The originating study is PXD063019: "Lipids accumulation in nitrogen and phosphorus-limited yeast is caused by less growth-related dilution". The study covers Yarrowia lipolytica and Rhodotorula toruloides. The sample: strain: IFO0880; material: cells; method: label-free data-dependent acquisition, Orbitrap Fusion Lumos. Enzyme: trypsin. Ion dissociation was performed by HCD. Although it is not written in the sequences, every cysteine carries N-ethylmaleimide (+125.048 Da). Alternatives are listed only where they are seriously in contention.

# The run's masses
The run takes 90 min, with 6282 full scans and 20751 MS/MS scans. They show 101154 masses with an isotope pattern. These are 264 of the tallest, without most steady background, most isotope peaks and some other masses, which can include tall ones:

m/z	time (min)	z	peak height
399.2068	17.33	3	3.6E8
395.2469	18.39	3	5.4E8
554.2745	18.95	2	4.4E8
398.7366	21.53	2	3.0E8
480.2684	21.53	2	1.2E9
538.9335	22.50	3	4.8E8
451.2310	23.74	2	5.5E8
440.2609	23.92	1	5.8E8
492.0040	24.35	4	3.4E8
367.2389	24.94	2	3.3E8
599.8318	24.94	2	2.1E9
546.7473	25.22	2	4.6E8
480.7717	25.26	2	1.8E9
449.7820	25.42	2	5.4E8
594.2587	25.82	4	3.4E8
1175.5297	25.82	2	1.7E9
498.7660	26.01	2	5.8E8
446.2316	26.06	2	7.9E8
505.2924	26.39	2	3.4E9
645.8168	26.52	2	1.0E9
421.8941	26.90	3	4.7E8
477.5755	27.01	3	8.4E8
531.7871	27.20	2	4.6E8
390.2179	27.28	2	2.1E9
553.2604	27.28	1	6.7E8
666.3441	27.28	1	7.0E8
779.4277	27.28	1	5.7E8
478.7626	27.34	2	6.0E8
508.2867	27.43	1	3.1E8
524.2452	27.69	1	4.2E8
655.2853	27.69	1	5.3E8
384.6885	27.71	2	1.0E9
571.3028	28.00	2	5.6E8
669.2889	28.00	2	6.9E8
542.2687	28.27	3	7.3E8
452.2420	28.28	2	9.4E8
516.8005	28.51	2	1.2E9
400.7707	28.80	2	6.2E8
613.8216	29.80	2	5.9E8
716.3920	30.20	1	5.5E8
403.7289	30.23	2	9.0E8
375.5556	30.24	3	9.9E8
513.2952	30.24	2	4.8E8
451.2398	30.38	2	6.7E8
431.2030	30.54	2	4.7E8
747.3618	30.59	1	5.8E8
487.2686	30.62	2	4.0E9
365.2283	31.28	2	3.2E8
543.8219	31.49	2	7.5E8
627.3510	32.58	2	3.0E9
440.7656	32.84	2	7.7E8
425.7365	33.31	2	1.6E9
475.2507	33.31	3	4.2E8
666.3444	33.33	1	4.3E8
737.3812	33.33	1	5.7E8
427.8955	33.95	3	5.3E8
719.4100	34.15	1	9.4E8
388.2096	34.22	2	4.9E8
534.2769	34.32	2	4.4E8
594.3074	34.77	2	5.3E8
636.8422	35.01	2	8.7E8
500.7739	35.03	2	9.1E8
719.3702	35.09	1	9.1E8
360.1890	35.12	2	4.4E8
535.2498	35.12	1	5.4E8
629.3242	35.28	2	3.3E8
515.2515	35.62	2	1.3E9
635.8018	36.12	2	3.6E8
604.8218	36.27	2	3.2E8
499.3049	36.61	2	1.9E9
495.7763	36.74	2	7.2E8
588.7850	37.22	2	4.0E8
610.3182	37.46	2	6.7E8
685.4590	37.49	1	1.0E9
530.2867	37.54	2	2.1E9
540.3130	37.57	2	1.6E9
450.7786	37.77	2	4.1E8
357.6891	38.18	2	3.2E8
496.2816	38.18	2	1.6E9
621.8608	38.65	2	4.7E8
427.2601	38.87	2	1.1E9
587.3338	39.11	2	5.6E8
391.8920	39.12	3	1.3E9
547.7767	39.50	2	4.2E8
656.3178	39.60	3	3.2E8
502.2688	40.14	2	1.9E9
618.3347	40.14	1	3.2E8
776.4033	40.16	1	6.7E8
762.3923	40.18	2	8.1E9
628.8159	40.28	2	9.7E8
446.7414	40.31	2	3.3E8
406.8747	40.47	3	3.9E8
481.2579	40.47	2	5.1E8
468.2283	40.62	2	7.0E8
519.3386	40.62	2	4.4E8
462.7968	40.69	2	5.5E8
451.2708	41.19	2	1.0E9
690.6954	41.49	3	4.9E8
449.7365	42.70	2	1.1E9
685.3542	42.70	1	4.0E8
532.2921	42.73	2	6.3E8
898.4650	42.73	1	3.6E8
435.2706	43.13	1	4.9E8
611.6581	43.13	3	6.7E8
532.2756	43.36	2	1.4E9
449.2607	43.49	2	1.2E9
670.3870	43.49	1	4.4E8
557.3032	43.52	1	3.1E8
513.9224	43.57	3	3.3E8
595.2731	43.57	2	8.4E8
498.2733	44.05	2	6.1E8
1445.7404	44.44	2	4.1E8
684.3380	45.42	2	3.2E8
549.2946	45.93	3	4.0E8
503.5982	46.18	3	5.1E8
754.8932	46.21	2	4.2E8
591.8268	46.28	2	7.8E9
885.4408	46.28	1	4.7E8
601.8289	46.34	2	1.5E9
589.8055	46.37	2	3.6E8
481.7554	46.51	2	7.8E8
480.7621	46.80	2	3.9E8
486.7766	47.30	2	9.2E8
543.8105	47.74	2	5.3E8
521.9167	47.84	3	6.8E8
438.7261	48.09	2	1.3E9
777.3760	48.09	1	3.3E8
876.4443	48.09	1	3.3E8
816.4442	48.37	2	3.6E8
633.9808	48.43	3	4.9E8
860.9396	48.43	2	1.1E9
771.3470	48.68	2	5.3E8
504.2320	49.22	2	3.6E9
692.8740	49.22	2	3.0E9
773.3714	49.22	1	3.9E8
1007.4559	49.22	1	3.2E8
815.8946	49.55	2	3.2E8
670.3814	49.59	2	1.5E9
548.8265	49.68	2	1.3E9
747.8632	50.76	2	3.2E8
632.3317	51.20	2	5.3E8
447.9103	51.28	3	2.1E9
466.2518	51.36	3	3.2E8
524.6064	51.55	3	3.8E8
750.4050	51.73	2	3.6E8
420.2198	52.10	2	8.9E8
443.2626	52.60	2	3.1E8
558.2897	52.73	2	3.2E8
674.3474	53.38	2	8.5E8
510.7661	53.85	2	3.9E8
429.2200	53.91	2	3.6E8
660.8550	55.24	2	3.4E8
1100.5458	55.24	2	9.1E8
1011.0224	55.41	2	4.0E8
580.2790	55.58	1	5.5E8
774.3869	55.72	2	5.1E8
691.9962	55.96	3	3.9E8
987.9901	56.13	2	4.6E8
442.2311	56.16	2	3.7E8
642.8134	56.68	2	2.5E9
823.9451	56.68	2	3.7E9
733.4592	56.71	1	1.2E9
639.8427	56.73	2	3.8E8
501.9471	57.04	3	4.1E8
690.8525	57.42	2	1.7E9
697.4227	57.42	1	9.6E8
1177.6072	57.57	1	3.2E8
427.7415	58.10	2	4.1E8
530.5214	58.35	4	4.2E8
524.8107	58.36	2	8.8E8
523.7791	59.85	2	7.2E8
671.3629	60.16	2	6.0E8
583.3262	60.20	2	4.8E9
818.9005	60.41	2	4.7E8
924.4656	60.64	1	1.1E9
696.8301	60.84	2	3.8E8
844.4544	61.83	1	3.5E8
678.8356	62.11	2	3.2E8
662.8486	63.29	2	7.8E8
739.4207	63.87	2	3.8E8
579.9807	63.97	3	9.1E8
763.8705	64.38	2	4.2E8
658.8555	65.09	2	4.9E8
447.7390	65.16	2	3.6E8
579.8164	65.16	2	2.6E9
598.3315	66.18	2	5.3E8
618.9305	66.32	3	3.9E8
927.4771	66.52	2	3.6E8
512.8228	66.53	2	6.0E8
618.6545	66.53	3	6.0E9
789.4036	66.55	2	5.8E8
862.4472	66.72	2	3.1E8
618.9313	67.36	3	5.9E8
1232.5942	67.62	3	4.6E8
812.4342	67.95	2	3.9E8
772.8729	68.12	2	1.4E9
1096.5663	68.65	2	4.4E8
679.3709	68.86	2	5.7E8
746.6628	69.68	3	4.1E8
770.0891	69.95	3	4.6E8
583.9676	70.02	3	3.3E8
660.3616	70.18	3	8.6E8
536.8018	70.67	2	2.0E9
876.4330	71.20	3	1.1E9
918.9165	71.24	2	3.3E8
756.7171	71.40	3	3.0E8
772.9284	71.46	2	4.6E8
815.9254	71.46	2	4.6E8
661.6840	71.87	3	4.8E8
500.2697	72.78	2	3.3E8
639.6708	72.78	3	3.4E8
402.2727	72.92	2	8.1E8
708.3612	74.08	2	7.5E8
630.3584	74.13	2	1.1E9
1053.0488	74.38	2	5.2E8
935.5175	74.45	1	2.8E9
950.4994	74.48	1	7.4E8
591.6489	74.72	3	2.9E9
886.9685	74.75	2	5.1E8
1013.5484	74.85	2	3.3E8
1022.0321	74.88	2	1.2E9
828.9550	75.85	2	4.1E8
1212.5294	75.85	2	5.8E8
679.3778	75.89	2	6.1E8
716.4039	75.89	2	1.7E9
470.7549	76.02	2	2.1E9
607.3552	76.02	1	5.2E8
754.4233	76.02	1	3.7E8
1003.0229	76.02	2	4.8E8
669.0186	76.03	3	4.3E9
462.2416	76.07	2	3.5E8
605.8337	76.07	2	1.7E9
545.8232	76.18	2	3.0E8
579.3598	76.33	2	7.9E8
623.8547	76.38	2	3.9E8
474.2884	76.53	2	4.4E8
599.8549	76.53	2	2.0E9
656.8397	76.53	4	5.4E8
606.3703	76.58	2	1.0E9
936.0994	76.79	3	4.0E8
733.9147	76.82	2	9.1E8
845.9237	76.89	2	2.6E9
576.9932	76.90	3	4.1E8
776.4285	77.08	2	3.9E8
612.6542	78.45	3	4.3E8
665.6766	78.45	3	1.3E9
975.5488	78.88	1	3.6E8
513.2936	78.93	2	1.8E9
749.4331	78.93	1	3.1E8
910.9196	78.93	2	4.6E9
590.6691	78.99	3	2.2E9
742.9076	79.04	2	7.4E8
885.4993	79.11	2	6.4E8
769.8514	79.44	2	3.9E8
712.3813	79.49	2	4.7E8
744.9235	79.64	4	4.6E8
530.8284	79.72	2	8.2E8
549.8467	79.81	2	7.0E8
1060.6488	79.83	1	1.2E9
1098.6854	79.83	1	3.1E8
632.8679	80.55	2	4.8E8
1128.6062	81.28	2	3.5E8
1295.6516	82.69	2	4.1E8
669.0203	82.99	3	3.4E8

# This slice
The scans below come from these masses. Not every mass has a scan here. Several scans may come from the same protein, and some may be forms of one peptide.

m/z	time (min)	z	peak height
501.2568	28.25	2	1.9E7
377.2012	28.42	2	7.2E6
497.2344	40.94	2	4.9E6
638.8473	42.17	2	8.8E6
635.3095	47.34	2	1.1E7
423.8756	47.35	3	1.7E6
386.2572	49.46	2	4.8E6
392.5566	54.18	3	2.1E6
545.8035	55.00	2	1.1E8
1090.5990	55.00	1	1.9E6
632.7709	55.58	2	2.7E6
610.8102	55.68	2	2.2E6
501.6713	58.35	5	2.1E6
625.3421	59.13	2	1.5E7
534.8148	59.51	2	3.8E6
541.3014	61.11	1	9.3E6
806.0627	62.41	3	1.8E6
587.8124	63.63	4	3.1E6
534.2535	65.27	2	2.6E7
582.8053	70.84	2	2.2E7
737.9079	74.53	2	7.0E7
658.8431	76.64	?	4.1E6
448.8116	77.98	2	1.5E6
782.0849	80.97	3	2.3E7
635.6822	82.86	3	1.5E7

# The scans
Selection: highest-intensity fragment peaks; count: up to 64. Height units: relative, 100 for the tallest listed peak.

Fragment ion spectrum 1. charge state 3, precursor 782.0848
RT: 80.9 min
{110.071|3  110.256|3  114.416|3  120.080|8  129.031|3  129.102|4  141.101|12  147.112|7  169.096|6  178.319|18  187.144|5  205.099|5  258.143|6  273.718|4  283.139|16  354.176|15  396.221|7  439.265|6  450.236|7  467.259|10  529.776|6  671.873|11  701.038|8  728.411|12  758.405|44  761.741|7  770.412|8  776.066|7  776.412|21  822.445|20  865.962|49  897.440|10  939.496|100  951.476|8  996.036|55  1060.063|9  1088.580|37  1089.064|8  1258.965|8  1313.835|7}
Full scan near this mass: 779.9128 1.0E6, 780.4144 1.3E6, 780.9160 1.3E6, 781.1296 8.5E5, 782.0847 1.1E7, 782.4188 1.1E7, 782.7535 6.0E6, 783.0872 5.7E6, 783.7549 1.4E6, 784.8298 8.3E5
Proposed peptides:
* APGQLFSGMLGVLRPSSAATQQK [highly likely, 90%]
Source protein: DIS3-like exonuclease 2 (FGENESH: predicted gene_11.273, A0A0K3CRX3)
Fragment ions: immonium F at 120.080 | y1-H2O+ at 129.102 | a2+ at 141.101 | y1+ at 147.112 | b2+ at 169.096 | y2-NH3+ at 258.143 | int(PGQ) at 283.139 | b4+ at 354.176 | int(PGQL) at 396.221 | a5+ at 439.265 | b5-NH3+ at 450.236 | b5+ at 467.259 | y13++ at 671.873 | y14++ at 728.411 | y22+++ at 758.405 | parent-NH3+++ at 776.412 | y16++ at 822.445 | y17++ at 865.962 | y18++ at 939.496 | y19++ at 996.036 | y20++ at 1060.063 | y21++ at 1088.580

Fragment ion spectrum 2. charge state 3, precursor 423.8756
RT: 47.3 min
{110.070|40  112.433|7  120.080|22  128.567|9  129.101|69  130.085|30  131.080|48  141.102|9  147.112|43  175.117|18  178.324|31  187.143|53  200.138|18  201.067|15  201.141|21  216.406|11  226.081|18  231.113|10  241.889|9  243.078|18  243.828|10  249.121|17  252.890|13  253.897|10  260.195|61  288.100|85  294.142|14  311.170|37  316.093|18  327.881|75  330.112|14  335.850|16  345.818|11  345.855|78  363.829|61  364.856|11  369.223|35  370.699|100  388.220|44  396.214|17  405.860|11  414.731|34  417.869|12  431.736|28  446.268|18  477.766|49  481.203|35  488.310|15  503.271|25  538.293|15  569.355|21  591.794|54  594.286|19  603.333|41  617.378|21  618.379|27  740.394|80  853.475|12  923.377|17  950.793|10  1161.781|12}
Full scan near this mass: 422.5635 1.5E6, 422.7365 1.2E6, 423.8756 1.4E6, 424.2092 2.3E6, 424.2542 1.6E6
Proposed peptides:
* SCTIHDVELK [almost certain, 99%]
Source protein: Aspartate--tRNA ligase, cytoplasmic (AAT19DRAFT_14258, A0A2T0AB94)
Fragment ions: immonium H at 110.070 | y1-H2O+ at 129.101 | y1-NH3+ at 130.085 | y1+ at 147.112 | y2+ at 260.195 | a2+ at 288.100 | b2+ at 316.093 | y6++ at 370.699 | parent-H2O+++ at 417.869 | y8++ at 477.766 | int(HDVE) at 481.203 | y4+ at 488.310 | y9++ at 591.794 | y5+ at 603.333 | y6+ at 740.394 | y7+ at 853.475

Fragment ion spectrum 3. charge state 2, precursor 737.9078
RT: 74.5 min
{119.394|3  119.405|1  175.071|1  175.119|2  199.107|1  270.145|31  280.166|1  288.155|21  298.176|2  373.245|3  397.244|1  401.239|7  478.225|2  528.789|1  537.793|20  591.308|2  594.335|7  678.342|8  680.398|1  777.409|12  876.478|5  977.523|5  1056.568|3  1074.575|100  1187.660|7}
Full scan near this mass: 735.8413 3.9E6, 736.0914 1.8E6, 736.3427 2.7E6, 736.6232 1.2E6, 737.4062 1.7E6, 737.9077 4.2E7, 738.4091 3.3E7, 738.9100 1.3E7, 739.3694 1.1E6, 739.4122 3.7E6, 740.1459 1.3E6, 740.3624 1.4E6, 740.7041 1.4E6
Proposed peptides:
* SSILPTVVSLSTDR [almost certain, 99%]
Source protein: BY PROTMAP: gi|647394773|emb|CDR36007.1| RHTO0S01e12134g1_1 [Rhodosporidium toruloides] (FGENESH: predicted gene_2.362, A0A0K3C9M3)
Fragment ions: b2+ at 175.071 | y1+ at 175.119 | int(PT) at 199.107 | b3-H2O+ at 270.145 | int(PTV-H2O) at 280.166 | b3+ at 288.155 | int(PTV) at 298.176 | a4+ at 373.245 | int(PTVV) at 397.244 | b4+ at 401.239 | y4+ at 478.225 | y10-H2O++ at 528.789 | y10++ at 537.793 | y5+ at 591.308 | y11++ at 594.335 | y6+ at 678.342 | b7-H2O+ at 680.398 | y7+ at 777.409 | y8+ at 876.478 | y9+ at 977.523 | y10-H2O+ at 1056.568 | y10+ at 1074.575 | y11+ at 1187.660

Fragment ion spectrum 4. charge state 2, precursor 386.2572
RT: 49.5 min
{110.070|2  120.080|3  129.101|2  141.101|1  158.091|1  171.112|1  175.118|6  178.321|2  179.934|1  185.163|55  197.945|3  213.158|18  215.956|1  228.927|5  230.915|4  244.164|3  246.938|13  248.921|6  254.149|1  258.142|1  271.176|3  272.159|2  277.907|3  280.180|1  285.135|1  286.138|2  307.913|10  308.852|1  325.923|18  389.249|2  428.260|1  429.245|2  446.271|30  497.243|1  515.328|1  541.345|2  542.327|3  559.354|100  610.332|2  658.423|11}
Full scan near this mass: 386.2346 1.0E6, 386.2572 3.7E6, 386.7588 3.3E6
Proposed peptides:
* LVIGTLR [highly likely, 90%]
Source protein: DIS3-like exonuclease 2 (FGENESH: predicted gene_11.273, A0A0K3CRX3)
Fragment ions: y1-NH3+ at 158.091 | int(IG) at 171.112 | y1+ at 175.118 | a2+ at 185.163 | b2+ at 213.158 | int(IGT-H2O) at 254.149 | y2-NH3+ at 271.176 | int(IGT) at 272.159 | y5++ at 280.180 | y3+ at 389.249 | y4-H2O+ at 428.260 | y4-NH3+ at 429.245 | y4+ at 446.271 | y5-H2O+ at 541.345 | y5-NH3+ at 542.327 | y5+ at 559.354 | y6+ at 658.423

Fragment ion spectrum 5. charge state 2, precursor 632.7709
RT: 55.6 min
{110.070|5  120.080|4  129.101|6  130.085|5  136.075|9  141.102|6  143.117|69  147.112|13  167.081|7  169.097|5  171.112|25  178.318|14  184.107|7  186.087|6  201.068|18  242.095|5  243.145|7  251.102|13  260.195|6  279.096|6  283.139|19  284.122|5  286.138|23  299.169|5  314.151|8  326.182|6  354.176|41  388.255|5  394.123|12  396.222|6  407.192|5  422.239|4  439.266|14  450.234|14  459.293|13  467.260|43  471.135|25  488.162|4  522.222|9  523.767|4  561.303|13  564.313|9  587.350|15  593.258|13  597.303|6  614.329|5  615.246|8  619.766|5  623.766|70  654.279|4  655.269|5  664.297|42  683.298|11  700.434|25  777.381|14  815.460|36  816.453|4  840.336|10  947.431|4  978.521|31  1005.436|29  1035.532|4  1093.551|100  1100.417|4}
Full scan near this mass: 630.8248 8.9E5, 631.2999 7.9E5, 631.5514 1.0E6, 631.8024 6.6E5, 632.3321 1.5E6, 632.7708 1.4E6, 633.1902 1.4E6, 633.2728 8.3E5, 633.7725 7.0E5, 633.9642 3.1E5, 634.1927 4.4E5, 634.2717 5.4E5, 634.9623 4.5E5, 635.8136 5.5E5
Proposed peptides:
* QMCIAADMEK [almost certain, 99%]
Source protein: Aspartate--tRNA ligase, cytoplasmic (AAT19DRAFT_14258, A0A2T0AB94)
Fragment ions: y1-H2O+ at 129.101 | y1-NH3+ at 130.085 | y1+ at 147.112 | b2-H2O+ at 242.095 | y3+ at 407.192 | b3-NH3+ at 471.135 | b3+ at 488.162 | y4+ at 522.222 | y5+ at 593.258 | parent-H2O++ at 623.766 | b5-H2O+ at 654.279 | y6+ at 664.297 | y7+ at 777.381 | b7-H2O+ at 840.336 | y8+ at 1005.436 | b9-H2O+ at 1100.417

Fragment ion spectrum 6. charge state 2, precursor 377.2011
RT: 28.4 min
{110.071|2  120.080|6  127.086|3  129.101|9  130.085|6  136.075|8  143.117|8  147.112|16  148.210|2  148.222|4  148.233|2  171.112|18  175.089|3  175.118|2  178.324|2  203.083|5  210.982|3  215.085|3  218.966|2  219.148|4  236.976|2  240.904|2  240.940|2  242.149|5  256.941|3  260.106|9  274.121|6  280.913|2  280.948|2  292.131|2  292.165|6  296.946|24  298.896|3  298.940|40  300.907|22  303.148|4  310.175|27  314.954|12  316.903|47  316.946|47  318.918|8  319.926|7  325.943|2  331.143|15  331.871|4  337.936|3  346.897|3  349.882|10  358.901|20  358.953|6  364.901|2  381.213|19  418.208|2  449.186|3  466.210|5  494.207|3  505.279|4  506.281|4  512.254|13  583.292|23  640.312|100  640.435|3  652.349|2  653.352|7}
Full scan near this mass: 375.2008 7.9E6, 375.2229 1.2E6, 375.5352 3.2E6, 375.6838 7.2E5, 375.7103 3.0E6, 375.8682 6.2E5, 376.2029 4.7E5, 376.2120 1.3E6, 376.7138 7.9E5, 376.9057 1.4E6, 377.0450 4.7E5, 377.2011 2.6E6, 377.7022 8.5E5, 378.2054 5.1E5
Proposed peptides:
* LGAMAYK [almost certain, 99%]
Source protein: FGENESH: predicted gene_6.308 protein (FGENESH: predicted gene_6.308, A0A0K3CG75)
Fragment ions: y1-H2O+ at 129.101 | y1-NH3+ at 130.085 | immonium Y at 136.075 | a2+ at 143.117 | y1+ at 147.112 | b2+ at 171.112 | b3+ at 242.149 | int(GAM) at 260.106 | int(AMA) at 274.121 | y2-H2O+ at 292.165 | y2+ at 310.175 | int(GAMA) at 331.143 | y3+ at 381.213 | y4+ at 512.254 | y5+ at 583.292 | y6+ at 640.312

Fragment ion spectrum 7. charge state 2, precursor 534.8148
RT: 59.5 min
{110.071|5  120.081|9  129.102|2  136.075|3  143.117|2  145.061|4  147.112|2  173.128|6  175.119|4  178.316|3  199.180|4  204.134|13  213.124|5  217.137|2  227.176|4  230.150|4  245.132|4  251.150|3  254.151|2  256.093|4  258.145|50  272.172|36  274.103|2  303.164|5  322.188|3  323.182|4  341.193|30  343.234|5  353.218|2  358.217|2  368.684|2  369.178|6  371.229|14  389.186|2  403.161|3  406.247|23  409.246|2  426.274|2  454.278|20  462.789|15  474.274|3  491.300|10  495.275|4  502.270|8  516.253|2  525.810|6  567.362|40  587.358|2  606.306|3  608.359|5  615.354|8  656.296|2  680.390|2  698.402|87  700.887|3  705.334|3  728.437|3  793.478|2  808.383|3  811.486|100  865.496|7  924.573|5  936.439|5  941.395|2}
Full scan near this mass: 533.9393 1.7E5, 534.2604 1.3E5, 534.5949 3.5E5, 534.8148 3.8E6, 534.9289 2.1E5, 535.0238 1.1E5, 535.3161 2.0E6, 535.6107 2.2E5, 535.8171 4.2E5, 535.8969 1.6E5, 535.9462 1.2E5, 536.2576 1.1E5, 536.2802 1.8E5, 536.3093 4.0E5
Proposed peptides:
* SGILMLIHGK [almost certain, 99%]
Source protein: RHTO0S02e04566g1_1 (FGENESH: predicted gene_8.355, A0A061AGE6)
Fragment ions: immonium H at 110.071 | y1-H2O+ at 129.102 | b2+ at 145.061 | y1+ at 147.112 | int(IL-CO) at 199.180 | y2+ at 204.134 | int(LM-CO) at 217.137 | int(IL) at 227.176 | a3+ at 230.150 | int(LM) at 245.132 | int(IH) at 251.150 | b3+ at 258.145 | y3-H2O+ at 323.182 | y3+ at 341.193 | a4+ at 343.234 | b4-H2O+ at 353.218 | int(ILM) at 358.217 | b4+ at 371.229 | y7++ at 406.247 | y4+ at 454.278 | y8++ at 462.789 | a5+ at 474.274 | y9++ at 491.300 | int(MLIH) at 495.275 | b5+ at 502.270 | parent-H2O++ at 525.810 | y5+ at 567.362 | a6+ at 587.358 | b6+ at 615.354 | y6+ at 698.402 | b7+ at 728.437 | y7+ at 811.486 | b8+ at 865.496 | y8+ at 924.573

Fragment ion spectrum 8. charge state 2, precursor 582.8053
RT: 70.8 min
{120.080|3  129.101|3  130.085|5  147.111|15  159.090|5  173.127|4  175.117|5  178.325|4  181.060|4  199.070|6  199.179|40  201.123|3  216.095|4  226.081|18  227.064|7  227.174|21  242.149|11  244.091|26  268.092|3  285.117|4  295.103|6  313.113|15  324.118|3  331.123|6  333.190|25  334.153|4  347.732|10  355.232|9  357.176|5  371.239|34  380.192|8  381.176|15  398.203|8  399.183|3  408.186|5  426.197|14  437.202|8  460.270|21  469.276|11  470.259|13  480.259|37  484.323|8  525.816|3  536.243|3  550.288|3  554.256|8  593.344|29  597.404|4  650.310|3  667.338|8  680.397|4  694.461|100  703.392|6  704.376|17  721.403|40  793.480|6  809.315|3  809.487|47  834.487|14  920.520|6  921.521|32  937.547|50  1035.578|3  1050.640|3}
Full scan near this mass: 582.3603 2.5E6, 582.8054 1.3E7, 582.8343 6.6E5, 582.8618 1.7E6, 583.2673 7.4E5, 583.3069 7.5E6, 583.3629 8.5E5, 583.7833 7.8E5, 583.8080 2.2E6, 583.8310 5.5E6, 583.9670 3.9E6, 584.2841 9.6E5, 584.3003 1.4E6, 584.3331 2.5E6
Proposed peptides:
* ENSLQIFWK [almost certain, 99%]
Source protein: DIS3-like exonuclease 2 (FGENESH: predicted gene_11.273, A0A0K3CRX3)
Fragment ions: immonium F at 120.080 | y1-H2O+ at 129.101 | y1-NH3+ at 130.085 | y1+ at 147.111 | immonium W at 159.090 | a2+ at 216.095 | b2-H2O+ at 226.081 | b2-NH3+ at 227.064 | b2+ at 244.091 | b3-H2O+ at 313.113 | b3+ at 331.123 | y2+ at 333.190 | int(LQI) at 355.232 | b4-H2O+ at 426.197 | y3+ at 480.259 | b5-H2O+ at 554.256 | y4+ at 593.344 | b6-H2O+ at 667.338 | y5-NH3+ at 704.376 | y5+ at 721.403 | y6+ at 834.487 | y7+ at 921.521 | y8+ at 1035.578

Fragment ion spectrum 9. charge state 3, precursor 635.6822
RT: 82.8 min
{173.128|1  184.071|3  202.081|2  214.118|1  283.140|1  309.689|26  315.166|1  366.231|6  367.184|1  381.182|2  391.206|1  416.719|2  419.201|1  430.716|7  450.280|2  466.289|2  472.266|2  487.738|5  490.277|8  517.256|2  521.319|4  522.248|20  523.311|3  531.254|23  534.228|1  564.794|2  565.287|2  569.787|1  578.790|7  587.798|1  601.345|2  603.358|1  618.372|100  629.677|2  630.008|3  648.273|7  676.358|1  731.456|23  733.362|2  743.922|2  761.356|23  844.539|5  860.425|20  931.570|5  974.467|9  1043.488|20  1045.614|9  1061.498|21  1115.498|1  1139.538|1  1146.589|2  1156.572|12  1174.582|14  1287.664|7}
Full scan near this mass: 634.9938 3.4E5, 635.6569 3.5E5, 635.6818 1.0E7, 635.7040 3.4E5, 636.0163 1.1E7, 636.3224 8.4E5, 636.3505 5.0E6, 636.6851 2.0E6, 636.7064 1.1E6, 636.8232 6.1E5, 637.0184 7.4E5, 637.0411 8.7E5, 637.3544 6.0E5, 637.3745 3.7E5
Proposed peptides:
* [-17.0265]-QLGHDNLVNSLLPAFRK [almost certain, 99%]
Source protein: BY PROTMAP: gi|647394773|emb|CDR36007.1| RHTO0S01e12134g1_1 [Rhodosporidium toruloides] (FGENESH: predicted gene_2.362, A0A0K3C9M3)
Fragment ions: int(NS-H2O) at 184.071 | int(NS) at 202.081 | int(VN) at 214.118 | y5++ at 309.689 | int(NSL) at 315.166 | y6++ at 366.231 | b7++ at 381.182 | a4+ at 391.206 | b4+ at 419.201 | b8++ at 430.716 | y3+ at 450.280 | y8++ at 466.289 | int(PAFR) at 472.266 | b9++ at 487.738 | y4+ at 521.319 | b10-H2O++ at 522.248 | y9++ at 523.311 | b10++ at 531.254 | b5+ at 534.228 | b11-H2O++ at 578.790 | b11++ at 587.798 | y5-NH3+ at 601.345 | y5+ at 618.372 | parent-H2O+++ at 629.677 | parent-NH3+++ at 630.008 | b6+ at 648.273 | y6+ at 731.456 | a7+ at 733.362 | y13++ at 743.922 | b7+ at 761.356 | y7+ at 844.539 | b8+ at 860.425 | y8+ at 931.570 | b9+ at 974.467 | b10-H2O+ at 1043.488 | y9+ at 1045.614 | b10+ at 1061.498 | a11+ at 1146.589 | b11-H2O+ at 1156.572 | b11+ at 1174.582 | b12+ at 1287.664

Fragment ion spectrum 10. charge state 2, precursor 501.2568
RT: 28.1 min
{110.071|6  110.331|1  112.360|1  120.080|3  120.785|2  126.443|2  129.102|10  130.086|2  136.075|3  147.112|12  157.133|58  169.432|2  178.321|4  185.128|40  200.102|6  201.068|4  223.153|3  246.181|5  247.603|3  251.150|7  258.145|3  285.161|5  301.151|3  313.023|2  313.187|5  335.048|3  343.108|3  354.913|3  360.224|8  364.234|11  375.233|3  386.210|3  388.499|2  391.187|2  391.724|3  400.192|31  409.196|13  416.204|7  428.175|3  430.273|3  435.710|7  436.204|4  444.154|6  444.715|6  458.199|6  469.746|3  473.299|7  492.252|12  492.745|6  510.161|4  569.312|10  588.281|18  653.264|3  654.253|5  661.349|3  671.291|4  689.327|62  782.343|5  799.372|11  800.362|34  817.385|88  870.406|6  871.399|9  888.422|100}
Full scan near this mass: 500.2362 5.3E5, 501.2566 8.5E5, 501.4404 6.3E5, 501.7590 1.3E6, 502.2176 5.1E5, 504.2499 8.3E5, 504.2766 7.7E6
Proposed peptides:
* IAQTCNVK [almost certain, 99%]
Source protein: DIS3-like exonuclease 2 (FGENESH: predicted gene_11.273, A0A0K3CRX3)
Fragment ions: y1-H2O+ at 129.102 | y1-NH3+ at 130.086 | y1+ at 147.112 | a2+ at 157.133 | b2+ at 185.128 | int(AQ) at 200.102 | y2+ at 246.181 | int(AQT) at 301.151 | b3+ at 313.187 | int(CN) at 343.108 | y3+ at 360.224 | y6-H2O++ at 400.192 | y6++ at 409.196 | y7-H2O++ at 435.710 | y7-NH3++ at 436.204 | int(TCN) at 444.154 | y7++ at 444.715 | parent-H2O++ at 492.252 | parent-NH3++ at 492.745 | y4+ at 588.281 | y5+ at 689.327 | y6-H2O+ at 799.372 | y6-NH3+ at 800.362 | y6+ at 817.385 | y7-H2O+ at 870.406 | y7-NH3+ at 871.399 | y7+ at 888.422

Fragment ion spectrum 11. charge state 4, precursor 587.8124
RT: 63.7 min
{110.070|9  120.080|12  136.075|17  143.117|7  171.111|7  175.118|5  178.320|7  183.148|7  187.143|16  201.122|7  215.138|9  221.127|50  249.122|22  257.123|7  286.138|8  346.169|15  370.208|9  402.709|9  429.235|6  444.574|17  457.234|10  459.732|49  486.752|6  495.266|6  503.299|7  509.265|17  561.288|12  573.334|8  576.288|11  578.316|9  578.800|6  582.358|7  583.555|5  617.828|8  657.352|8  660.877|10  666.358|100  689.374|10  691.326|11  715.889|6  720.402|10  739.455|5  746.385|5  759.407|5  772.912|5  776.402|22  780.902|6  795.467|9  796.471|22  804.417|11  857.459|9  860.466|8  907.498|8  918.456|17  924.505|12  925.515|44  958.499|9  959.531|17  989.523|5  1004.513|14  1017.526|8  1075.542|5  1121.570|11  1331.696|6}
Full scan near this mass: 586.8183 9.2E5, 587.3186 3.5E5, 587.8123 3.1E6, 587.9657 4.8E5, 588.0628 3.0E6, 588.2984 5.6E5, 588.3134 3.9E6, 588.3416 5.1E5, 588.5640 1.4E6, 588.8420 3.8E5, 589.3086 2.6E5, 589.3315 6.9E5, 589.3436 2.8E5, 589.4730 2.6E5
Proposed peptides:
* YRHYALNVPLYTHFTSPIR [almost certain, 99%]
Source protein: DIS3-like exonuclease 2 (FGENESH: predicted gene_11.273, A0A0K3CRX3)
Fragment ions: immonium H at 110.070 | immonium F at 120.080 | immonium Y at 136.075 | y1+ at 175.118 | int(FT-CO) at 221.127 | int(FT) at 249.122 | int(TSP) at 286.138 | b5++ at 346.169 | b6++ at 402.709 | y7++ at 429.235 | y11+++ at 444.574 | b3+ at 457.234 | b7++ at 459.732 | b8++ at 509.265 | y9++ at 561.288 | y5+ at 573.334 | parent-NH3++++ at 583.555 | y10++ at 617.828 | y11-H2O++ at 657.352 | y11++ at 666.358 | b5+ at 691.326 | y12++ at 715.889 | y6+ at 720.402 | b12++ at 746.385 | y13++ at 772.912 | b6+ at 804.417 | y7+ at 857.459 | b7+ at 918.456 | y8+ at 958.499 | a8+ at 989.523 | b8+ at 1017.526 | y9+ at 1121.570 | y11+ at 1331.696

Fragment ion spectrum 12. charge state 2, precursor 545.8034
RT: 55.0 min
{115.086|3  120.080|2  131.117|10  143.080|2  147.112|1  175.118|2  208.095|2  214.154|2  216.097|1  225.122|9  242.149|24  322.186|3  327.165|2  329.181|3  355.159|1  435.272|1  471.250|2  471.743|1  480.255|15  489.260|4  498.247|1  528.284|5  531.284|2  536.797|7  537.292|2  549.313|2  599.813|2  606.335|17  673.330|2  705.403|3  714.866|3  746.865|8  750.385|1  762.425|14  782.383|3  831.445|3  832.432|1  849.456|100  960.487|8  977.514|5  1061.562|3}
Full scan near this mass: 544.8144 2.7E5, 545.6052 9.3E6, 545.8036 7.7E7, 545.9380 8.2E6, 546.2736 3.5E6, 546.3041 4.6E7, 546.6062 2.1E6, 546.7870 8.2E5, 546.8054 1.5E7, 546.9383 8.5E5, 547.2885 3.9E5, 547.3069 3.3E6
Proposed peptides:
* IQSGVGNLFR [almost certain, 99%]
Source protein: Aspartate--tRNA ligase, cytoplasmic (AAT19DRAFT_14258, A0A2T0AB94)
Fragment ions: immonium F at 120.080 | y1+ at 175.118 | a2+ at 214.154 | int(QS) at 216.097 | b2-NH3+ at 225.122 | b2+ at 242.149 | y2+ at 322.186 | b3+ at 329.181 | y3+ at 435.272 | y9-H2O++ at 480.255 | y9++ at 489.260 | parent-H2O++ at 536.797 | parent-NH3++ at 537.292 | y4+ at 549.313 | y5+ at 606.335 | y6+ at 705.403 | y7+ at 762.425 | y8-H2O+ at 831.445 | y8-NH3+ at 832.432 | y8+ at 849.456 | y9-NH3+ at 960.487 | y9+ at 977.514

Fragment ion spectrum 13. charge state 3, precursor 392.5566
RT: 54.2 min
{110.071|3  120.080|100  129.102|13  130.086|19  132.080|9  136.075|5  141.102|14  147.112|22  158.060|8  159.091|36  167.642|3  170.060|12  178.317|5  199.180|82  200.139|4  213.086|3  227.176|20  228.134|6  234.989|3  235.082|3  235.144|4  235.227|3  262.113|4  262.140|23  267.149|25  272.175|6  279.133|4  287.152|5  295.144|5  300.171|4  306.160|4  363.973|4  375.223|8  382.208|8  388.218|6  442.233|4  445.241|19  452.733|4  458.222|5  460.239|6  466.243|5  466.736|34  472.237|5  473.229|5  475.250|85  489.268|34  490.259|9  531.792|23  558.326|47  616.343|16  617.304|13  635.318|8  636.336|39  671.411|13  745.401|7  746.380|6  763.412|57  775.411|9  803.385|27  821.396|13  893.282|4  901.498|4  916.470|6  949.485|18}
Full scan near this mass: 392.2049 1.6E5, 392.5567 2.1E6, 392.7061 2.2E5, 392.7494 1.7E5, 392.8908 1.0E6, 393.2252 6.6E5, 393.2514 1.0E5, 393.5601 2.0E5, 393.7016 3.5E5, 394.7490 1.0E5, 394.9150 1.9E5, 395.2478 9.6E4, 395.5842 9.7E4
Proposed peptides:
* IIWFRPTDK [almost certain, 99%]
Source protein: DIS3-like exonuclease 2 (FGENESH: predicted gene_11.273, A0A0K3CRX3)
Fragment ions: immonium F at 120.080 | y1-H2O+ at 129.102 | y1-NH3+ at 130.086 | y1+ at 147.112 | immonium W at 159.091 | a2+ at 199.180 | b2+ at 227.176 | y2+ at 262.140 | int(IW-CO) at 272.175 | int(IW) at 300.171 | y6++ at 382.208 | y4-H2O+ at 442.233 | y4+ at 460.239 | y7-H2O++ at 466.243 | y7-NH3++ at 466.736 | y7++ at 475.250 | int(WFR) at 490.259 | y8++ at 531.792 | y5+ at 616.343 | y6-H2O+ at 745.401 | y6-NH3+ at 746.380 | y6+ at 763.412 | y7+ at 949.485

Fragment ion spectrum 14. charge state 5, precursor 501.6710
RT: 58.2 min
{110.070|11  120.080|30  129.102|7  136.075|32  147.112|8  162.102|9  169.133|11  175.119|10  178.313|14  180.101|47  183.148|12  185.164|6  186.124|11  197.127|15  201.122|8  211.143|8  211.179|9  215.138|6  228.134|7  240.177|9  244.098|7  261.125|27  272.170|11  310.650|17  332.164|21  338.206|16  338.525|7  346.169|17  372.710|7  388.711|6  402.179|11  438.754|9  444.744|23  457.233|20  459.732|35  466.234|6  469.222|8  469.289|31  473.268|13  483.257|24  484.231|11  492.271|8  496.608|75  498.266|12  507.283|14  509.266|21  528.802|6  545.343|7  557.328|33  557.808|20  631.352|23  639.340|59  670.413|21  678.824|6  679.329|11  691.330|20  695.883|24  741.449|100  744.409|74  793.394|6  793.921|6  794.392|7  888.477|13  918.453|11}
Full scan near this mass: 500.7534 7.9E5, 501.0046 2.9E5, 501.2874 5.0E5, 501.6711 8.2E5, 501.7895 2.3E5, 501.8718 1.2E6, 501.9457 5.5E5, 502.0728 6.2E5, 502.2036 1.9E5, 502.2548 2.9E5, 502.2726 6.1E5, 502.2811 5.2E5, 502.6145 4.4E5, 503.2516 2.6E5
Against scan 11, the neutral mass is about 156.10 Da heavier. Recurring here: scan 11's b3+, b5+, b5++, b7+, b7++, b8++ and y1+. Shifted by that mass, divided by the ion's charge: scan 11's y7++ to 507.283 (y8++ here), y9++ to 639.340 (y10++ here), y10++ to 695.883 (y11++ here), y11++ to 744.409 (y12++ here), y11+++ to 496.608 (y12+++ here).
Proposed peptides:
* YRHYALNVPLYTHFTSPIRR [almost certain, 99%]
Source protein: DIS3-like exonuclease 2 (FGENESH: predicted gene_11.273, A0A0K3CRX3)
Fragment ions: immonium H at 110.070 | immonium F at 120.080 | immonium Y at 136.075 | int(VP-CO) at 169.133 | y1+ at 175.119 | int(PL-CO) at 183.148 | int(VP) at 197.127 | int(PL) at 211.143 | int(LN) at 228.134 | b4++ at 310.650 | y8+++ at 338.525 | b5++ at 346.169 | int(YTH) at 402.179 | y7++ at 438.754 | b3+ at 457.233 | b7++ at 459.732 | y12+++ at 496.608 | parent-NH3^5 at 498.266 | y8++ at 507.283 | b8++ at 509.266 | y9++ at 557.808 | y10++ at 639.340 | b5+ at 691.330 | y11++ at 695.883 | y12++ at 744.409 | b7+ at 918.453

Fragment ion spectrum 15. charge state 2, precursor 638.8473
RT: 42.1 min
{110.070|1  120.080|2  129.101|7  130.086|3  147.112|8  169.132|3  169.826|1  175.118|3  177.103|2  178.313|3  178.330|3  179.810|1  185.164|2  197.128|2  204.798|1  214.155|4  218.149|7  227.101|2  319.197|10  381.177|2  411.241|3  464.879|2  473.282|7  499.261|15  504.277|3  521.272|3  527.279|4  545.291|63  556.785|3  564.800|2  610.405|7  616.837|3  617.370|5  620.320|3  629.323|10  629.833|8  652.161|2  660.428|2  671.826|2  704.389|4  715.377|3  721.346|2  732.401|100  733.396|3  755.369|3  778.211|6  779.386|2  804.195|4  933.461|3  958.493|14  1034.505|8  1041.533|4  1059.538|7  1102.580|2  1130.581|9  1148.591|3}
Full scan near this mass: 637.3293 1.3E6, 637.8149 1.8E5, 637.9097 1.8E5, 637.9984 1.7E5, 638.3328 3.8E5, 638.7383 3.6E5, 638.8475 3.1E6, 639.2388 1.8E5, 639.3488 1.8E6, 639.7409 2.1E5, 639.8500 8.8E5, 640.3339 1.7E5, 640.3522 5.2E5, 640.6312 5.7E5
Proposed peptides:
* RVFTIDPETAK [almost certain, 99%]
Source protein: DIS3-like exonuclease 2 (FGENESH: predicted gene_11.273, A0A0K3CRX3)
Fragment ions: immonium F at 120.080 | y1-H2O+ at 129.101 | y1-NH3+ at 130.086 | y1+ at 147.112 | y2+ at 218.149 | int(PE) at 227.101 | y3+ at 319.197 | b9-H2O++ at 521.272 | y5-H2O+ at 527.279 | y5+ at 545.291 | b10-H2O++ at 556.785 | b5+ at 617.370 | parent-H2O++ at 629.833 | b6-NH3+ at 715.377 | b6+ at 732.401 | b8+ at 958.493 | b9-H2O+ at 1041.533 | b9+ at 1059.538 | y10-H2O+ at 1102.580 | b10+ at 1130.581

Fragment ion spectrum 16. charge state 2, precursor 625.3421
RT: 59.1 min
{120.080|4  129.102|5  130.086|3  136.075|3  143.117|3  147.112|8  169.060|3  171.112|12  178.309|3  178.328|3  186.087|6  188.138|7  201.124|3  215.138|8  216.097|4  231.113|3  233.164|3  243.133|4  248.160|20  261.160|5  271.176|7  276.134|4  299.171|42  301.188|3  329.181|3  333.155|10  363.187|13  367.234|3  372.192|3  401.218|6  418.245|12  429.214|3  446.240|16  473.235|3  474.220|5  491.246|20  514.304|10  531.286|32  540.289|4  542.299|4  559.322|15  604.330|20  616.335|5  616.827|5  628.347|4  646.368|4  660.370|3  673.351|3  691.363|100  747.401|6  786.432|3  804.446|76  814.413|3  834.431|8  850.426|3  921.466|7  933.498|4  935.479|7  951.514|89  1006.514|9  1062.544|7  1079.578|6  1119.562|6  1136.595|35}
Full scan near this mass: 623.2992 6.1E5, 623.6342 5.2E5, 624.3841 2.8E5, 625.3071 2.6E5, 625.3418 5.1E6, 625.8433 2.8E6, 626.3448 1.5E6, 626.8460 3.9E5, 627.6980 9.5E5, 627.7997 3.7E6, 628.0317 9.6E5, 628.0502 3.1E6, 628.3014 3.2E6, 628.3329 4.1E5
Proposed peptides:
* LGQFLSIQDTK [almost certain, 99%]
Source protein: ABC1 family-domain containing protein (AAT19DRAFT_10633, A0A2S9ZZD9)
Fragment ions: immonium F at 120.080 | y1-H2O+ at 129.102 | y1-NH3+ at 130.086 | a2+ at 143.117 | y1+ at 147.112 | b2+ at 171.112 | int(GQ) at 186.087 | int(LS) at 201.124 | int(FL-CO) at 233.164 | y2+ at 248.160 | int(FL) at 261.160 | a3+ at 271.176 | int(QF) at 276.134 | b3+ at 299.171 | int(SIQ) at 329.181 | int(GQF) at 333.155 | y3+ at 363.187 | a4+ at 418.245 | b4-NH3+ at 429.214 | b4+ at 446.240 | y4-H2O+ at 473.235 | y4-NH3+ at 474.220 | y4+ at 491.246 | y9-H2O++ at 531.286 | y9++ at 540.289 | b5-NH3+ at 542.299 | b5+ at 559.322 | y5+ at 604.330 | parent-H2O++ at 616.335 | parent-NH3++ at 616.827 | b6-H2O+ at 628.347 | y6-H2O+ at 673.351 | y6+ at 691.363 | y7-H2O+ at 786.432 | y7+ at 804.446 | y8-H2O+ at 933.498 | y8+ at 951.514 | y9-NH3+ at 1062.544 | y9+ at 1079.578 | y10-NH3+ at 1119.562 | y10+ at 1136.595

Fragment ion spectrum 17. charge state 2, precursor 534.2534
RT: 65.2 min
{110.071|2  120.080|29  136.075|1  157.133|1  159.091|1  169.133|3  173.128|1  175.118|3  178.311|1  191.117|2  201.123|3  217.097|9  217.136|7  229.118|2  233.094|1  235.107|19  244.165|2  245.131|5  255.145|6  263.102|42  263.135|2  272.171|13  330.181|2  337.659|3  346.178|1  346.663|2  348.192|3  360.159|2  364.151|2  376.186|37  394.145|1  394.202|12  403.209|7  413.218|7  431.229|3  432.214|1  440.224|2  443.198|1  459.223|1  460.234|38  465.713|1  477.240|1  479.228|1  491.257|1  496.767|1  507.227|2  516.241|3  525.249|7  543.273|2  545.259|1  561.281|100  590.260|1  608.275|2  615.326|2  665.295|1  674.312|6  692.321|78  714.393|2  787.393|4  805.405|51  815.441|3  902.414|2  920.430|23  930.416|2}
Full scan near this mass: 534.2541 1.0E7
Proposed peptides:
* FDLMTGMPR [almost certain, 99%]
Source protein: DIS3-like exonuclease 2 (FGENESH: predicted gene_11.273, A0A0K3CRX3)
Fragment ions: immonium F at 120.080 | y1+ at 175.118 | int(DL-CO) at 201.123 | int(LM-CO) at 217.136 | int(DL) at 229.118 | int(MT) at 233.094 | a2+ at 235.107 | int(LM) at 245.131 | y2-NH3+ at 255.145 | b2+ at 263.102 | y2+ at 272.171 | y6-H2O++ at 337.659 | int(LMT) at 346.178 | y6++ at 346.663 | a3+ at 348.192 | int(DLM) at 360.159 | b3+ at 376.186 | y7-H2O++ at 394.202 | y3+ at 403.209 | y4+ at 460.234 | a4+ at 479.228 | b4+ at 507.227 | parent-H2O++ at 525.249 | y5-H2O+ at 543.273 | y5+ at 561.281 | b5-H2O+ at 590.260 | b5+ at 608.275 | b6+ at 665.295 | y6-H2O+ at 674.312 | y6+ at 692.321 | y7-H2O+ at 787.393 | y7+ at 805.405 | y8-H2O+ at 902.414 | y8+ at 920.430

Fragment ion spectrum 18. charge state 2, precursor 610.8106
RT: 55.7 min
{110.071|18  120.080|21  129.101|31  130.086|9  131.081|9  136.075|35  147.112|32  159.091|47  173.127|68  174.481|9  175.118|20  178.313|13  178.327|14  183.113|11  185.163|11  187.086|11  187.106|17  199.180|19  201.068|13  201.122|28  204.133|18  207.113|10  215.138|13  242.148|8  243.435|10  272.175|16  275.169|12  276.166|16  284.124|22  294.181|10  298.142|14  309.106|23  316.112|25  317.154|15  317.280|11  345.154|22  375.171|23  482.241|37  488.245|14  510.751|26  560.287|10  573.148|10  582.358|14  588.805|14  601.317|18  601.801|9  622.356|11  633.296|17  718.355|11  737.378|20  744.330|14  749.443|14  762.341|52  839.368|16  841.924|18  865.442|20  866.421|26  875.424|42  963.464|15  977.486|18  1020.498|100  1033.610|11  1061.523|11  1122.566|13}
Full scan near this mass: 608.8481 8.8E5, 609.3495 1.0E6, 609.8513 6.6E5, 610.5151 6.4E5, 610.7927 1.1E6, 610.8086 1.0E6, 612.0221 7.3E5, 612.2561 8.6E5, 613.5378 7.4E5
Proposed peptides:
* TVGPEDFSLAGK [almost certain, 99%]
Source protein: RHTO0S02e07294g1_1 (RHTO0S_02e07294g, A0A061AQ26)
Fragment ions: immonium F at 120.080 | y1-H2O+ at 129.101 | y1-NH3+ at 130.086 | y1+ at 147.112 | a2+ at 173.127 | b2-H2O+ at 183.113 | y2-NH3+ at 187.106 | b2+ at 201.122 | y2+ at 204.133 | int(LAG) at 242.148 | y3+ at 275.169 | int(GPE) at 284.124 | y9++ at 482.241 | y10++ at 510.751 | y11++ at 560.287 | parent-H2O++ at 601.801 | y6+ at 622.356 | y7+ at 737.378 | y8+ at 866.421 | y9+ at 963.464 | y10+ at 1020.498

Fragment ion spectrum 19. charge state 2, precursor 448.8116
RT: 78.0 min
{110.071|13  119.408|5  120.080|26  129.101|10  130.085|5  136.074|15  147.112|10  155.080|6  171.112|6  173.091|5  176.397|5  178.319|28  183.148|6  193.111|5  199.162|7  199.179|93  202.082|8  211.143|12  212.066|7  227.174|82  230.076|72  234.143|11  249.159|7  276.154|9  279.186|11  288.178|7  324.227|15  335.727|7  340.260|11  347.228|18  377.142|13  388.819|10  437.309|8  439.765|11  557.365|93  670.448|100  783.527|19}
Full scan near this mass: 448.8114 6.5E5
Proposed peptides:
* LLLVTPLK [about even, 55%]
Source protein: Elongator complex protein 1 (B0I71DRAFT_132745, A0A371C4X9, Yarrowia lipolytica), if the peptide is right
Fragment ions: y1-H2O+ at 129.101 | y1-NH3+ at 130.085 | y1+ at 147.112 | int(PL-CO) at 183.148 | a2+ at 199.179 | int(PL) at 211.143 | b2+ at 227.174 | y5++ at 279.186 | y6++ at 335.727 | b3+ at 340.260 | y5+ at 557.365 | y6+ at 670.448 | y7+ at 783.527

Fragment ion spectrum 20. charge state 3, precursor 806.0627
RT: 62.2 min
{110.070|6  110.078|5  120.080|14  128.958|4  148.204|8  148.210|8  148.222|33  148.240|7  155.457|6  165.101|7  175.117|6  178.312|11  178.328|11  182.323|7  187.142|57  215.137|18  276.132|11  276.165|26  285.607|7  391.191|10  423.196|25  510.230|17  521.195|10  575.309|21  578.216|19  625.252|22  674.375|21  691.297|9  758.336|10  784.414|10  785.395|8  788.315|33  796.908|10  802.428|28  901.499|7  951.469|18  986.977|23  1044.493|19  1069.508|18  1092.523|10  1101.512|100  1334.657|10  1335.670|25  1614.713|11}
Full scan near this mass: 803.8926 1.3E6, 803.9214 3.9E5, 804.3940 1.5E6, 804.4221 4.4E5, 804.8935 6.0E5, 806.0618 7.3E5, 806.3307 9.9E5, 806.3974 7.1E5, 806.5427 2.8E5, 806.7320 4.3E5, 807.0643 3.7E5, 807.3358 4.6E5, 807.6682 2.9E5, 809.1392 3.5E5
Proposed peptides:
* TINDALRPM[+15.9949]DAEDGVQVALDTR [highly likely, 95%]
Source protein: Aspartate--tRNA ligase, cytoplasmic (AAT19DRAFT_14258, A0A2T0AB94)
Fragment ions: y1+ at 175.117 | a2+ at 187.142 | b2+ at 215.137 | y2+ at 276.165 | y3+ at 391.191 | y5+ at 575.309 | y6+ at 674.375 | b14++ at 758.336 | b7+ at 784.414 | y7-NH3+ at 785.395 | y7+ at 802.428 | y8+ at 901.499 | y17++ at 951.469 | y18++ at 986.977 | y19++ at 1044.493 | y20-H2O++ at 1092.523 | y20++ at 1101.512 | b15+ at 1614.713

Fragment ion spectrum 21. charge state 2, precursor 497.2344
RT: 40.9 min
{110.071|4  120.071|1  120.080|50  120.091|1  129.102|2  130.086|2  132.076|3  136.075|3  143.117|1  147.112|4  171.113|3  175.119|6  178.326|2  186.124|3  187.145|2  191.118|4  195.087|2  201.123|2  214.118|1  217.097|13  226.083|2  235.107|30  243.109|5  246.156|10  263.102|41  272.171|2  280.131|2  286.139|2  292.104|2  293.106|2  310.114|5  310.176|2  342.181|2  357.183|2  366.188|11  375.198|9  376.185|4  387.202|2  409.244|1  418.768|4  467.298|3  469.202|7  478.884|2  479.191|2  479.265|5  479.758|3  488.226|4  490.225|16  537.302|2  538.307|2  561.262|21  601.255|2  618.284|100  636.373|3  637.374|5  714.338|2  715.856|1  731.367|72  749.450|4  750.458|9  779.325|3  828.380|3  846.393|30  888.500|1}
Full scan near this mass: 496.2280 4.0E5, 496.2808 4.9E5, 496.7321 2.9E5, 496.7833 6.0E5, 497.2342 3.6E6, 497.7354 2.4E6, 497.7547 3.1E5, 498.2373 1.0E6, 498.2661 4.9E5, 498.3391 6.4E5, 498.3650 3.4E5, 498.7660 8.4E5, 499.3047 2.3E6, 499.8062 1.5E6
Proposed peptides:
* FDLGADEAR [almost certain, 99%]
Source protein: Uncharacterized protein (FGENESH: predicted gene_1.444, A0A0K3C6W4)
Fragment ions: immonium F at 120.080 | int(LG-CO) at 143.117 | int(LG) at 171.113 | y1+ at 175.119 | a2+ at 235.107 | y2+ at 246.156 | b2+ at 263.102 | int(DLG) at 286.139 | y7++ at 366.188 | y3+ at 375.198 | b3+ at 376.185 | parent-H2O++ at 488.226 | y4+ at 490.225 | y5+ at 561.262 | b6-H2O+ at 601.255 | y6+ at 618.284 | y7-NH3+ at 714.338 | y7+ at 731.367 | y8-H2O+ at 828.380 | y8+ at 846.393

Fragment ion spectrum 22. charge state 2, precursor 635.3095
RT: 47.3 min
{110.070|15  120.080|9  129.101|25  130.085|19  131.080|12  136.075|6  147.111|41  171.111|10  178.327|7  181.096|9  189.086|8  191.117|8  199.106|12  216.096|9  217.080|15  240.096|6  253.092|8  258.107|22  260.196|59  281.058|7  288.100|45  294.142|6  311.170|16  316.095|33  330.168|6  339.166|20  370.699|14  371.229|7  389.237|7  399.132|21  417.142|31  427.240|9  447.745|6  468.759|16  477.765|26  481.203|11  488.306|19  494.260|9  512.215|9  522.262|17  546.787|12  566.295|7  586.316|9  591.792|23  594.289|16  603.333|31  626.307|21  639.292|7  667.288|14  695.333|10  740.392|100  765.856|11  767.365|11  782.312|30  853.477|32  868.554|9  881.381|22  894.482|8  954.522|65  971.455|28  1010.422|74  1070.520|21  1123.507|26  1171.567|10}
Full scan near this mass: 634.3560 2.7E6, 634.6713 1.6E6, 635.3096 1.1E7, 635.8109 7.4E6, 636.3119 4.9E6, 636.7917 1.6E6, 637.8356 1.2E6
The same neutral mass as scan 2, in a different charge state and at about the same time. Recurring here: that scan's y2+, y4+, y5+, y6+, y6++, y7+, y8++ and y9++.
Proposed peptides:
* SCTIHDVELK [almost certain, 99%]
Source protein: Aspartate--tRNA ligase, cytoplasmic (AAT19DRAFT_14258, A0A2T0AB94)
Fragment ions: immonium H at 110.070 | y1-H2O+ at 129.101 | y1-NH3+ at 130.085 | y1+ at 147.111 | int(HD) at 253.092 | y2+ at 260.196 | a2+ at 288.100 | b2+ at 316.095 | y6++ at 370.699 | y3-H2O+ at 371.229 | y3+ at 389.237 | b3-H2O+ at 399.132 | b3+ at 417.142 | y7++ at 427.240 | y8-H2O++ at 468.759 | y8++ at 477.765 | int(HDVE) at 481.203 | y4+ at 488.306 | b4-H2O+ at 512.215 | y9++ at 591.792 | y5+ at 603.333 | parent-H2O++ at 626.307 | a5+ at 639.292 | b5+ at 667.288 | y6+ at 740.392 | b6+ at 782.312 | y7+ at 853.477 | b7+ at 881.381 | y8+ at 954.522 | b8+ at 1010.422 | b9+ at 1123.507

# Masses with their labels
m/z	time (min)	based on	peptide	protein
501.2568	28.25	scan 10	IAQTCNVK	DIS3-like exonuclease 2 (A0A0K3CRX3)
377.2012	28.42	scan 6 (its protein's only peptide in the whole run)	LGAMAYK	FGENESH: predicted gene_6.308 protein (A0A0K3CG75) (rests on one peptide)
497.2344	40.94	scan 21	FDLGADEAR	Uncharacterized protein (A0A0K3C6W4)
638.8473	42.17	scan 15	RVFTIDPETAK	DIS3-like exonuclease 2 (A0A0K3CRX3)
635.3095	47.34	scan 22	SCTIHDVELK	Aspartate--tRNA ligase, cytoplasmic (A0A2T0AB94)
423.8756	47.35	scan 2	SCTIHDVELK	Aspartate--tRNA ligase, cytoplasmic (A0A2T0AB94)
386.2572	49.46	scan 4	LVIGTLR	DIS3-like exonuclease 2 (A0A0K3CRX3)
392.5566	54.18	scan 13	IIWFRPTDK	DIS3-like exonuclease 2 (A0A0K3CRX3)
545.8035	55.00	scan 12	IQSGVGNLFR	Aspartate--tRNA ligase, cytoplasmic (A0A2T0AB94)
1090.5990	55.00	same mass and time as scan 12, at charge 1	IQSGVGNLFR	Aspartate--tRNA ligase, cytoplasmic (A0A2T0AB94)
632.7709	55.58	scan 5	QMCIAADMEK	Aspartate--tRNA ligase, cytoplasmic (A0A2T0AB94)
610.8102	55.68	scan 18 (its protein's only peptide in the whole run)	TVGPEDFSLAGK	RHTO0S02e07294g1_1 (A0A061AQ26) (rests on one peptide)
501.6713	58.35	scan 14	YRHYALNVPLYTHFTSPIRR	DIS3-like exonuclease 2 (A0A0K3CRX3)
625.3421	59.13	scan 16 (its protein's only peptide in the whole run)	LGQFLSIQDTK	ABC1 family-domain containing protein (A0A2S9ZZD9) (rests on one peptide)
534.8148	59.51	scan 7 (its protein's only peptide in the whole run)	SGILMLIHGK	RHTO0S02e04566g1_1 (A0A061AGE6) (rests on one peptide)
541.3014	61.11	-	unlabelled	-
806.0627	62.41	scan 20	TINDALRPM[+15.9949]DAEDGVQVALDTR	Aspartate--tRNA ligase, cytoplasmic (A0A2T0AB94)
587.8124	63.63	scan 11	YRHYALNVPLYTHFTSPIR	DIS3-like exonuclease 2 (A0A0K3CRX3)
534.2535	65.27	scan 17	FDLMTGMPR	DIS3-like exonuclease 2 (A0A0K3CRX3)
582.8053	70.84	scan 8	ENSLQIFWK	DIS3-like exonuclease 2 (A0A0K3CRX3)
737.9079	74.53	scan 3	SSILPTVVSLSTDR	BY PROTMAP: gi|647394773|emb|CDR36007.1| RHTO0S01e12134g1_1 [Rhodosporidium toruloides] (A0A0K3C9M3)
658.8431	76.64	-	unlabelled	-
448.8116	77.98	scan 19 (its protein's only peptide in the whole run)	LLLVTPLK (uncertain)	Elongator complex protein 1 (A0A371C4X9), if the peptide is right (rests on one peptide)
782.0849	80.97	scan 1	APGQLFSGMLGVLRPSSAATQQK	DIS3-like exonuclease 2 (A0A0K3CRX3)
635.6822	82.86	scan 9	[-17.0265]-QLGHDNLVNSLLPAFRK	BY PROTMAP: gi|647394773|emb|CDR36007.1| RHTO0S01e12134g1_1 [Rhodosporidium toruloides] (A0A0K3C9M3)

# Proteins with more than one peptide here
- Scans 1, 4, 8, 10, 11, 13, 14, 15 and 17: 9 peptides of DIS3-like exonuclease 2 (FGENESH: predicted gene_11.273, A0A0K3CRX3). These scans cover residues 224-232, 591-597, 716-738, 768-776, 882-892, 1178-1197, 1238-1245 and 1318-1326 of its 1450 residues.
- Scans 2, 5, 12, 20 and 22: 4 peptides of Aspartate--tRNA ligase, cytoplasmic (AAT19DRAFT_14258, A0A2T0AB94). These scans cover residues 260-269, 286-307, 326-335 and 383-392 of its 636 residues.
- Scans 3 and 9: 2 peptides of BY PROTMAP: gi|647394773|emb|CDR36007.1| RHTO0S01e12134g1_1 [Rhodosporidium toruloides] (FGENESH: predicted gene_2.362, A0A0K3C9M3). These scans cover residues 195-211 and 515-528 of its 607 residues.